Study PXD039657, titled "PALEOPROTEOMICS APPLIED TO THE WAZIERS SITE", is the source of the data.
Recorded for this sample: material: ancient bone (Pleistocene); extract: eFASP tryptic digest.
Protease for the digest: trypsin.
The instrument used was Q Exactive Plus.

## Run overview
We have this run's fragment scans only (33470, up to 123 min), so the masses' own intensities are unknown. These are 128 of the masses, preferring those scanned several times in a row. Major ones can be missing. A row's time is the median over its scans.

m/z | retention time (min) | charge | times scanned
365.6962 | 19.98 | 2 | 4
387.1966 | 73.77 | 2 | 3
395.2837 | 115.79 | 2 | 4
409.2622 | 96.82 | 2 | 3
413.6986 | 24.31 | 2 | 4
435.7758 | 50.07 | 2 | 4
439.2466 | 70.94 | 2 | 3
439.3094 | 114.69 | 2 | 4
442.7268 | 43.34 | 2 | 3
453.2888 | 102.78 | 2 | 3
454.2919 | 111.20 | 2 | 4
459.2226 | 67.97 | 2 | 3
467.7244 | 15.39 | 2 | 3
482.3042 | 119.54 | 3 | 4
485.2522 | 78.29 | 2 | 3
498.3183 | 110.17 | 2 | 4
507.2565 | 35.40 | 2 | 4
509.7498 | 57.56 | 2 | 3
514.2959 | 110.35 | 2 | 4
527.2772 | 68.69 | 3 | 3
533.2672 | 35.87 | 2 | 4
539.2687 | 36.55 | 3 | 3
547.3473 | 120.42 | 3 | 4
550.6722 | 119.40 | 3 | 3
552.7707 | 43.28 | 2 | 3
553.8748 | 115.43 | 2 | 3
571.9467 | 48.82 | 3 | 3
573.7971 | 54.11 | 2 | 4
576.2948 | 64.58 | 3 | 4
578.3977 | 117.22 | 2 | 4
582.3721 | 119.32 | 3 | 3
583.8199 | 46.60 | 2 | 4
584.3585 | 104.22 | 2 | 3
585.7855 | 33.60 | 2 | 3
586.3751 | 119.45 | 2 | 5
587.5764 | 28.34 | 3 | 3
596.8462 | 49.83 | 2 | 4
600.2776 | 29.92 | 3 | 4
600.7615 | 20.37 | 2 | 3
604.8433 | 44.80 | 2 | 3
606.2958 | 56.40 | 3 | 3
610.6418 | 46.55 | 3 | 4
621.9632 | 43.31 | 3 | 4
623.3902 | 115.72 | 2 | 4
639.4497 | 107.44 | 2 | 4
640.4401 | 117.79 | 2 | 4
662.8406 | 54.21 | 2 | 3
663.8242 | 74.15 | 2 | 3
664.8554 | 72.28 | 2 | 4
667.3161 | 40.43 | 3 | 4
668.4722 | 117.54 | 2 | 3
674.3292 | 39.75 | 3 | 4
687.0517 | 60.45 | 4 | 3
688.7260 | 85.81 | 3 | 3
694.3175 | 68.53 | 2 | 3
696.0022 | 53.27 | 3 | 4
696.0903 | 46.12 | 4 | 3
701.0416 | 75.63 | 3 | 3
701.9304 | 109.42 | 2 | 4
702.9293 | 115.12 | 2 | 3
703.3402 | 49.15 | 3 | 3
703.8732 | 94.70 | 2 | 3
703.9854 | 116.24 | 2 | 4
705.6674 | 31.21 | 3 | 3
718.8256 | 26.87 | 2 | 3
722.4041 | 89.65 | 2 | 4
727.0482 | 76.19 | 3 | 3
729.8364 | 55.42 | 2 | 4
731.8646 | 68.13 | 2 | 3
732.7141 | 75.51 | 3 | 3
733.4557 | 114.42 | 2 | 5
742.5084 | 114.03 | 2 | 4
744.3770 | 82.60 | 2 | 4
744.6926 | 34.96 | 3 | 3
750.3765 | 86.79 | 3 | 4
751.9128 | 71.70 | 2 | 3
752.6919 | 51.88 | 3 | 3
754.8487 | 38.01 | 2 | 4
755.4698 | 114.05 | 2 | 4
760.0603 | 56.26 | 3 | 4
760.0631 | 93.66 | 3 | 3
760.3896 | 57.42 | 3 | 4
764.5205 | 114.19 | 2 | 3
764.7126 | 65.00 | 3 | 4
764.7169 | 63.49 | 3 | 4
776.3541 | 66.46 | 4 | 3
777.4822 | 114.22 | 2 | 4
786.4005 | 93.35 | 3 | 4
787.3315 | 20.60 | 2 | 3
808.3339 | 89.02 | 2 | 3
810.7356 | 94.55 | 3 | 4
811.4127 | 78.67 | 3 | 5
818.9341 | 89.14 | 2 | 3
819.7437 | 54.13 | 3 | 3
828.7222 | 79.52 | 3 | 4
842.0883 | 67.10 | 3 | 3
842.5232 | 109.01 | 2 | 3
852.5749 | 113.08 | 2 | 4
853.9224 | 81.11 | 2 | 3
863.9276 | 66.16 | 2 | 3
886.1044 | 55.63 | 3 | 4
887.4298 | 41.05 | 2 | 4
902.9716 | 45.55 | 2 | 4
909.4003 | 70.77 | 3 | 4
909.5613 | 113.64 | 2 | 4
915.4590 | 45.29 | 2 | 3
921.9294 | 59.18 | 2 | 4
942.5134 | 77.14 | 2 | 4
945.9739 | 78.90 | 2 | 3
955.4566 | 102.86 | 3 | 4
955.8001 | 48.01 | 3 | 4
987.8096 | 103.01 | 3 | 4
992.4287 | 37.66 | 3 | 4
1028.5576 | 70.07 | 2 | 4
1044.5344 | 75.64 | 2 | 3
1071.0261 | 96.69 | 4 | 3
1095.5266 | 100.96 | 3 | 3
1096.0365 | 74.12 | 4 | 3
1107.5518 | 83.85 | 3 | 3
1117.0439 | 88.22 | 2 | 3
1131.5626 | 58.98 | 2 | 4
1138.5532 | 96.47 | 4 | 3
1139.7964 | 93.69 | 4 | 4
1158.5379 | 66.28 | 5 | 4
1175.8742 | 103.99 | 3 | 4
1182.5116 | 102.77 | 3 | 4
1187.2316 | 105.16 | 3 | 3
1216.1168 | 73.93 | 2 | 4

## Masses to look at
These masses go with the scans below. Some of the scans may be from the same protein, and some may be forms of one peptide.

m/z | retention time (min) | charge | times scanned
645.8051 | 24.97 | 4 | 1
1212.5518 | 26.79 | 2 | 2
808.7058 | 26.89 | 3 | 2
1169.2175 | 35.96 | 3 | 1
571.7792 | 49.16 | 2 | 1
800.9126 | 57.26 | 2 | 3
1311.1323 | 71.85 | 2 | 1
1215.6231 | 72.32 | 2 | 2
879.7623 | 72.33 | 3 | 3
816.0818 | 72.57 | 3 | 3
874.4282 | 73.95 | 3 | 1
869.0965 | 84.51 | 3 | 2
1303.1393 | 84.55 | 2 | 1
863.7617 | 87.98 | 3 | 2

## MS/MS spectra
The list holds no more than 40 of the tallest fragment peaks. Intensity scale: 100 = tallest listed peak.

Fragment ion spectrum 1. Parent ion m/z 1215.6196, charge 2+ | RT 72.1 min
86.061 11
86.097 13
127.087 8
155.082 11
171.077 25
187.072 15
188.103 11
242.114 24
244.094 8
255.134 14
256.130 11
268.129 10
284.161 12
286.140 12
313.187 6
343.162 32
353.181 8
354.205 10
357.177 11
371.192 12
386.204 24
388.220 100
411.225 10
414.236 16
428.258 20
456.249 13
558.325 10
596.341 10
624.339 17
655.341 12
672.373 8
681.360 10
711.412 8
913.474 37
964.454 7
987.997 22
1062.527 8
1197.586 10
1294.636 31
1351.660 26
ID: GEVGLP(ox)GLSGPVGPP(ox)GNP(ox)GANGLP(ox)GAK - outside chance, 35%
Peaks accounted for:
86.097 imm. L/I
127.087 internal GP-CO
155.082 internal GP
171.077 internal P(ox)G
187.072 b2
242.114 internal SGP
268.129 b3-H2O
284.161 internal GLP(ox)
286.140 b3
343.162 b4
371.192 y4-NH3
388.220 y4
456.249 b5
558.325 y6
655.341 y7-NH3
672.373 y7
913.474 y10
987.997 y22 2+
1197.586 y13
1294.636 y14
1351.660 y15

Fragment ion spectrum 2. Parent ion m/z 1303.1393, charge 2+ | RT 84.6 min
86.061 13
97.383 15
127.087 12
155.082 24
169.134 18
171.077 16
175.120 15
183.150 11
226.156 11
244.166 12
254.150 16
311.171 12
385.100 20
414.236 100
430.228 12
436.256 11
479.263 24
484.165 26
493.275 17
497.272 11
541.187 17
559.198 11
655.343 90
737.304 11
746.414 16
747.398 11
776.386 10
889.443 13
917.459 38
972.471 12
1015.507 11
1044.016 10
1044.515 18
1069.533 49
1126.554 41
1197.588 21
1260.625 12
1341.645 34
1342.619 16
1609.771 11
ID: no confident match

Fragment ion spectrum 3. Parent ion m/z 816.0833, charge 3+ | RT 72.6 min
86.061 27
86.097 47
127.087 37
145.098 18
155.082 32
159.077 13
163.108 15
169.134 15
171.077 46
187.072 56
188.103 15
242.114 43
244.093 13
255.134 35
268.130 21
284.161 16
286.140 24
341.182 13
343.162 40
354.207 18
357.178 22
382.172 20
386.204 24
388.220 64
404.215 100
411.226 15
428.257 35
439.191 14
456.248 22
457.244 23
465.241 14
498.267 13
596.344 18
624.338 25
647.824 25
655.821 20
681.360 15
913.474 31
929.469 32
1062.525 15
ID: unknown

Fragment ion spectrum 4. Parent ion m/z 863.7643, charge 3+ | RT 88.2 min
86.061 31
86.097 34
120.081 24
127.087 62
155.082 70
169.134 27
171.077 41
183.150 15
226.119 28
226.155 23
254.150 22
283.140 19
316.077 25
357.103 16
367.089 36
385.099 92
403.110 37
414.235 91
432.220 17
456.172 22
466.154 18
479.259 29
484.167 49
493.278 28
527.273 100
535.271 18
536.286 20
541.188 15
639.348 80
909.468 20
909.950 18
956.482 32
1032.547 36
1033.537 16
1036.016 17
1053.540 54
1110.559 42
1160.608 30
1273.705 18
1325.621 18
ID: GSDGSVGP(ox)VGPAGPIGSAGPP(ox)GFPGAP(ox)GPK - outside chance, 25%
Peaks accounted for:
86.097 imm. L/I
120.081 imm. F
226.119 internal GPA
226.155 y2-H2O
254.150 internal VGP
283.140 internal GPAG
414.235 y4
493.278 internal PAGPIG
527.273 y11 2+
639.348 y7
909.468 y21 2+
956.482 y10
1053.540 y11
1110.559 y12

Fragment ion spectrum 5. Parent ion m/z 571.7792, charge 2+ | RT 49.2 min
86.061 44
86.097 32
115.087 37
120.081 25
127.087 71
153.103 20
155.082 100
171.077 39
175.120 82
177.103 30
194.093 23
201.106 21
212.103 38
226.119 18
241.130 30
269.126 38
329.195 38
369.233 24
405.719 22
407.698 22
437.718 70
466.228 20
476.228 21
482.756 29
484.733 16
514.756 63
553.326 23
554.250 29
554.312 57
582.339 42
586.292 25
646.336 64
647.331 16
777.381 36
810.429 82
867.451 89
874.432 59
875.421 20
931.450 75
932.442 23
ID: GGPGPMGLM(ox)GPR - secure, 98%
Peaks accounted for:
86.097 imm. L/I
127.087 internal GP-CO
155.082 internal GP
175.120 y1
194.093 b3-H2O
212.103 b3
241.130 a4
269.126 b4
329.195 y3
405.719 y8-CH4SO 2+
437.718 y8 2+
466.228 y9 2+
476.228 y4
482.756 y10-CH4SO 2+
514.756 y10 2+
582.339 y6-CH4SO
646.336 y6
777.381 y7
810.429 y8-CH4SO
867.451 y9-CH4SO
874.432 y8
931.450 y9

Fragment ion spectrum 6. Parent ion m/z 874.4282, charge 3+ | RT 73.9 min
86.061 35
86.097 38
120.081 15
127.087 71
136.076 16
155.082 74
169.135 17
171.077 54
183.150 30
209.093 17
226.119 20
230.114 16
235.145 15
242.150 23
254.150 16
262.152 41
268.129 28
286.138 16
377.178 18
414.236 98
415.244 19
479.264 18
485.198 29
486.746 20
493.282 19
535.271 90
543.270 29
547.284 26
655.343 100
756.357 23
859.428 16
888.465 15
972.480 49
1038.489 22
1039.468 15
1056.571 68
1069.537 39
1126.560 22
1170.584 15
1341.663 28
ID: GSDGSVGPVGP(ox)AGP(ox)IGSAGPP(ox)GFP(ox)GAP(ox)GPK - outside chance, 15%; else GSDGSVGPVGP(ox)AGP(ox)IGSAGPP(ox)GFP(ox)GAPGP(ox)K - outside chance, 5%
The fragments leave the site open.
Peaks accounted for (top candidate):
86.097 imm. L/I
120.081 imm. F
127.087 internal GP-CO
155.082 internal GP
171.077 internal GP(ox)
226.119 internal AGP
254.150 internal VGP
268.129 internal GPP(ox)
414.236 y4
485.198 b6-H2O
486.746 y10 2+
535.271 y11 2+
655.343 y7
756.357 b9
859.428 y9
972.480 y10
1069.537 y11
1126.560 y12
1341.663 y15

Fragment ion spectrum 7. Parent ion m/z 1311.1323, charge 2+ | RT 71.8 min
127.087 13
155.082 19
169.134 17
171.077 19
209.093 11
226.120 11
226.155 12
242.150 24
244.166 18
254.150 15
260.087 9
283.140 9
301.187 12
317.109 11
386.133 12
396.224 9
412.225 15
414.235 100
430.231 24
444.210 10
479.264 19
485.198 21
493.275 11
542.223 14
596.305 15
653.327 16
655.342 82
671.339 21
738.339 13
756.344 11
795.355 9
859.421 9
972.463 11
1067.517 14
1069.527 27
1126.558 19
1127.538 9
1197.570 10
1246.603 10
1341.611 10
ID: GSDGSVGPVGP(ox)AGP(ox)IGSAGPP(ox)GFP(ox)GAP(ox)GPK - uncertain, 40%
Peaks accounted for:
127.087 internal GP-CO
155.082 internal GP
171.077 internal GP(ox)
226.120 internal AGP
226.155 y2-H2O
244.166 y2
254.150 internal VGP
260.087 b3
301.187 y3
317.109 b4
386.133 b5-H2O
396.224 y4-H2O
414.235 y4
485.198 b6-H2O
542.223 b7-H2O
655.342 y7
671.339 y15 2+
738.339 b9-H2O
756.344 b9
795.355 b10-H2O
859.421 y9
972.463 y10
1069.527 y11
1126.558 y12
1197.570 y13

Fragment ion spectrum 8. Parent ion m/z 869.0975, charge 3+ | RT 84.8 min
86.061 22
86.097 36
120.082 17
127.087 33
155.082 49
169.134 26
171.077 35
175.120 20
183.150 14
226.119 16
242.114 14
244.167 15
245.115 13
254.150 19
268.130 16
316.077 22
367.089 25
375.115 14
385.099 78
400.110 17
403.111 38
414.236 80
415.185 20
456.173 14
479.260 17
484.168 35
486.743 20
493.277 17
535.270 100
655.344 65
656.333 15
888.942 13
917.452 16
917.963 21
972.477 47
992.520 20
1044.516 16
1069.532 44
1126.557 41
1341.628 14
ID: GSDGSVGP(ox)VGPAGPIGSAGPP(ox)GFP(ox)GAP(ox)GPK - outside chance, 30%
Peaks accounted for:
86.097 imm. L/I
120.082 imm. F
127.087 internal GP-CO
155.082 internal GP
171.077 internal GP(ox)
226.119 internal GPA
242.114 internal P(ox)GA
244.167 y2
254.150 internal VGP
268.130 internal GPP(ox)
414.236 y4
486.743 y10 2+
493.277 internal PAGPIG
535.270 y11 2+
655.344 y7
888.942 y20 2+
917.452 y21 2+
972.477 y10
1069.532 y11
1126.557 y12
1341.628 y15

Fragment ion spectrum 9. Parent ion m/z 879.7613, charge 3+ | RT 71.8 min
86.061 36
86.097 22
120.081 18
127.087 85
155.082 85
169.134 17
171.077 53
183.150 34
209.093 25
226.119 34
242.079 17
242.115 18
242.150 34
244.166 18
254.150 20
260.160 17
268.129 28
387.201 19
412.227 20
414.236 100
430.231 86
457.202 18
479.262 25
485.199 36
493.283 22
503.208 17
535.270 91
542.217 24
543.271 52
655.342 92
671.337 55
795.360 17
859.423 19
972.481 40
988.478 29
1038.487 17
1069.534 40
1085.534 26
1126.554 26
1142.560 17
ID: no peptide assigned

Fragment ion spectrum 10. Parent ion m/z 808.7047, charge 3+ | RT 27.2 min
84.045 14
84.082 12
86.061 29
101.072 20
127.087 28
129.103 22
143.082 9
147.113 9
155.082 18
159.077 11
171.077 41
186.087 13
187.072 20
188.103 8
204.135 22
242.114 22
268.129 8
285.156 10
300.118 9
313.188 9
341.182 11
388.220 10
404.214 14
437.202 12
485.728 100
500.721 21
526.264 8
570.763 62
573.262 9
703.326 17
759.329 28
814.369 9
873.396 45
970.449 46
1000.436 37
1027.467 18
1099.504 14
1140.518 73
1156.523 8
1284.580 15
ID: GESGNKGEP(ox)GAVGQP(ox)GPP(ox)GPSGEEGK - favoured, 70%
Peaks accounted for:
84.045 imm. E-H2O
84.082 imm. K-NH3
101.072 imm. Q
127.087 internal GP-CO
129.103 y1-H2O
143.082 internal P(ox)G-CO
147.113 y1
155.082 internal GP
159.077 a2
171.077 internal P(ox)G
186.087 internal GQ
187.072 b2
204.135 y2
242.114 internal QP(ox)
268.129 internal P(ox)GP
285.156 internal VGQ
300.118 internal GEP(ox)
341.182 internal P(ox)GAV
437.202 y9 2+
485.728 y10 2+
500.721 b11 2+
526.264 internal P(ox)GAVGQ
570.763 y12 2+
573.262 b6
703.326 y7
759.329 b8
873.396 y9
970.449 y10
1000.436 b11
1027.467 y11
1099.504 b12
1140.518 y12
1156.523 b13
1284.580 b14

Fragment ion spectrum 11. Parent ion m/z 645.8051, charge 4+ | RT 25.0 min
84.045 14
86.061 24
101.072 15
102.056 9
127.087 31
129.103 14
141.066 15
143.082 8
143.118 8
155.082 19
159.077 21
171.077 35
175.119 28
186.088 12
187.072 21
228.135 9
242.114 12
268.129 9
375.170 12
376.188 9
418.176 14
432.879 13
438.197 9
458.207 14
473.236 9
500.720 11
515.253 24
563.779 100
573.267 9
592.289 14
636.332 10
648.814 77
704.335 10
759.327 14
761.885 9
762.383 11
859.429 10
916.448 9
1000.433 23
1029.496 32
ID: GESGNKGEP(ox)GAVGQP(ox)GPP(ox)GPSGEEGKR - uncertain, 40%
Peaks accounted for:
84.045 imm. E-H2O
101.072 imm. Q
102.056 imm. E
127.087 internal GP-CO
143.082 internal P(ox)G-CO
155.082 internal GP
159.077 a2
171.077 internal P(ox)G
175.119 y1
186.088 internal GQ
187.072 b2
228.135 internal GAV
242.114 internal QP(ox)
268.129 internal P(ox)GP
376.188 y11 3+
432.879 y13 3+
438.197 internal P(ox)GPP(ox)G
500.720 b11 2+
515.253 y10 2+
563.779 y11 2+
573.267 b6
592.289 y12 2+
648.814 y13 2+
704.335 y14-NH3 2+
759.327 b8
859.429 y8
916.448 y9
1000.433 b11
1029.496 y10

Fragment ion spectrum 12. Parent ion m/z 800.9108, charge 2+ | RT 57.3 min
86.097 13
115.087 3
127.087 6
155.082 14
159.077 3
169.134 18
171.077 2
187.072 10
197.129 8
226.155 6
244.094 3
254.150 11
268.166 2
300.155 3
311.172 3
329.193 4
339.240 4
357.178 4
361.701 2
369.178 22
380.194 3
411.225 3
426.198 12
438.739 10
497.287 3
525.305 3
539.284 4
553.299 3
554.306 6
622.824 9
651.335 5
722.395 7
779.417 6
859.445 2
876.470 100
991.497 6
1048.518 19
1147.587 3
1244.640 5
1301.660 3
ID: GELGPVGN(deam)PGPAGPAGPR - secure, 99%
Peaks accounted for:
86.097 imm. L/I
127.087 internal GP-CO
155.082 internal GP
159.077 a2
169.134 internal PV-CO
187.072 b2
197.129 internal PV
254.150 internal GPV
268.166 internal LGP
300.155 b3
311.172 internal GPVG
329.193 y3
357.178 b4
369.178 internal PVGN(deam)
380.194 internal PGPAG
438.739 y10 2+
497.287 y5
525.305 a6
553.299 b6
554.306 y6
622.824 y14 2+
651.335 y15 2+
722.395 y8
779.417 y9
859.445 y10-NH3
876.470 y10
991.497 y11
1048.518 y12
1147.587 y13
1244.640 y14
1301.660 y15

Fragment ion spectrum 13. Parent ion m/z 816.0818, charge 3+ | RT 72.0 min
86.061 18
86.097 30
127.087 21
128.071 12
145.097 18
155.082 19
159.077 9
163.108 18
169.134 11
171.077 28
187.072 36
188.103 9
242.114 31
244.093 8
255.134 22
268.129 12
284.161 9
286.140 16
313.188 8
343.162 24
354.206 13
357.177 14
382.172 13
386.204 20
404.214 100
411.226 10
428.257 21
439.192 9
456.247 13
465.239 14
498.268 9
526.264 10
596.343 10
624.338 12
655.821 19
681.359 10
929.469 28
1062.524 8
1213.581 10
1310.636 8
ID: unassigned

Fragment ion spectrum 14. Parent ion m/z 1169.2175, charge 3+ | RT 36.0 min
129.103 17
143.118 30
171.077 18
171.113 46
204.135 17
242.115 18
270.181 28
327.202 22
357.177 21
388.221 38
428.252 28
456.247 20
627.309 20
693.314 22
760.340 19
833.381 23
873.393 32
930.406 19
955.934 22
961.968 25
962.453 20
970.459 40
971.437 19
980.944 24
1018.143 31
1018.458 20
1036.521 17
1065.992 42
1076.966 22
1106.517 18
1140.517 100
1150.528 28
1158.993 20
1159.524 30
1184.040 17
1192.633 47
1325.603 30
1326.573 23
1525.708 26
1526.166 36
ID: GLVGEP(ox)GP(ox)AGSKGESGNKGEP(ox)GAVGQP(ox)GPP(ox)GPSGEEGK - outside chance, 30%
Peaks accounted for:
129.103 y1-H2O
143.118 a2
171.077 internal P(ox)G
171.113 b2
204.135 y2
242.115 internal QP(ox)
270.181 b3
327.202 b4
428.252 a5
456.247 b5
760.340 y8
833.381 y18 2+
873.393 y9
970.459 y10
1140.517 y12
1184.040 y25 2+
1325.603 y14
1525.708 y33 2+

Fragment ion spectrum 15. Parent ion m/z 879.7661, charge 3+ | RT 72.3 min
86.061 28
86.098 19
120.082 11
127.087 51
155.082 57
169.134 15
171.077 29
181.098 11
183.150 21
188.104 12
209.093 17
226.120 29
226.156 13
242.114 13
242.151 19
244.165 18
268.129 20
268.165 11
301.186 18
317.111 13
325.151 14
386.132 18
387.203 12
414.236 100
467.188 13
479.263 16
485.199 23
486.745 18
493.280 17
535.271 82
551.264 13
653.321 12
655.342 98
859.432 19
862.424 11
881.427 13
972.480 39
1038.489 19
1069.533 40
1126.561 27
ID: GSDGSVGP(ox)VGP(ox)AGP(ox)IGSAGPP(ox)GFP(ox)GAP(ox)GPK - outside chance, 35%
Peaks accounted for:
86.098 imm. L/I
120.082 imm. F
127.087 internal GP-CO
155.082 internal GP
171.077 internal GP(ox)
226.120 internal AGP
226.156 y2-H2O
242.114 internal GP(ox)A
244.165 y2
268.129 internal GPP(ox)
301.186 y3
317.111 b4
325.151 internal GPP(ox)G
386.132 b5-H2O
414.236 y4
485.199 b6-H2O
486.745 y10 2+
535.271 y11 2+
655.342 y7
859.432 y9
972.480 y10
1069.533 y11
1126.561 y12

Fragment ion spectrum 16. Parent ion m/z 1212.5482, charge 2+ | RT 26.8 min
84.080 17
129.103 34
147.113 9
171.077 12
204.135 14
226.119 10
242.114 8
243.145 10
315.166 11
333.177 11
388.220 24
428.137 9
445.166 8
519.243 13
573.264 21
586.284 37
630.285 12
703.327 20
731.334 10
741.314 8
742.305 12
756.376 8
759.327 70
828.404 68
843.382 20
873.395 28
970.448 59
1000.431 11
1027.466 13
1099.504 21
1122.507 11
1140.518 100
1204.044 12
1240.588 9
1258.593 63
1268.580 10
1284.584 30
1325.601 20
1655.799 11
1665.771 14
ID: GESGNKGEP(ox)GAVGQP(ox)GPP(ox)GPSGEEGK - favoured, 70%
Peaks accounted for:
84.080 imm. K-NH3
129.103 y1-H2O
147.113 y1
171.077 internal P(ox)G
204.135 y2
242.114 internal QP(ox)
243.145 internal NK
315.166 y3-H2O
333.177 y3
445.166 b5
519.243 y5
573.264 b6
630.285 b7
703.327 y7
731.334 a8
741.314 b8-H2O
742.305 b8-NH3
759.327 b8
873.395 y9
970.448 y10
1000.431 b11
1027.466 y11
1099.504 b12
1122.507 y12-H2O
1140.518 y12
1204.044 precursor-NH3 2+
1268.580 y13
1284.584 b14
1325.601 y14
1665.771 y18

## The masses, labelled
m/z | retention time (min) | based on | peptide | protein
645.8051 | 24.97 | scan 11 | GESGNKGEP(ox)GAVGQP(ox)GPP(ox)GPSGEEGKR (only a guess) | COL1A2, if the peptide is right
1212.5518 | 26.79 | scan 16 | GESGNKGEP(ox)GAVGQP(ox)GPP(ox)GPSGEEGK (uncertain) | COL1A2, if the peptide is right
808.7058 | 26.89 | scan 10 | GESGNKGEP(ox)GAVGQP(ox)GPP(ox)GPSGEEGK (uncertain) | COL1A2, if the peptide is right
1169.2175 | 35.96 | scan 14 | GLVGEP(ox)GP(ox)AGSKGESGNKGEP(ox)GAVGQP(ox)GPP(ox)GPSGEEGK (only a guess) | COL1A2, if the peptide is right
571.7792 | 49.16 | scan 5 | GGPGPMGLM(ox)GPR | COL1A2
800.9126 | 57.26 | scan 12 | GELGPVGN(deam)PGPAGPAGPR | COL1A2
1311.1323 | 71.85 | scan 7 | GSDGSVGPVGP(ox)AGP(ox)IGSAGPP(ox)GFP(ox)GAP(ox)GPK (only a guess) | COL1A2, if the peptide is right
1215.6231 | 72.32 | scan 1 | GEVGLP(ox)GLSGPVGPP(ox)GNP(ox)GANGLP(ox)GAK (only a guess) | COL1A2, if the peptide is right
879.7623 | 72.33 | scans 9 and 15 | GSDGSVGP(ox)VGP(ox)AGP(ox)IGSAGPP(ox)GFP(ox)GAP(ox)GPK (only a guess) | COL1A2, if the peptide is right
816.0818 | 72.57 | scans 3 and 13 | not assigned | -
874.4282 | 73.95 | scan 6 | GSDGSVGPVGP(ox)AGP(ox)IGSAGPP(ox)GFP(ox)GAP(ox)GPK (only a guess) | COL1A2, if the peptide is right
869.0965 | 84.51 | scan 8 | GSDGSVGP(ox)VGPAGPIGSAGPP(ox)GFP(ox)GAP(ox)GPK (only a guess) | COL1A2, if the peptide is right
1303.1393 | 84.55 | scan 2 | not assigned | -
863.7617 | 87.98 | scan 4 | GSDGSVGP(ox)VGPAGPIGSAGPP(ox)GFPGAP(ox)GPK (only a guess) | COL1A2, if the peptide is right

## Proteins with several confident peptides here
- Scans 5 and 12: 2 peptides of Collagen alpha-2(I) chain (COL1A2, P02465, Bos taurus). These scans cover residues 86-97 and 263-280 of its 1364 residues. Scans 1, 4, 6, 7, 8, 10, 11, 14, 15 and 16 may belong here too.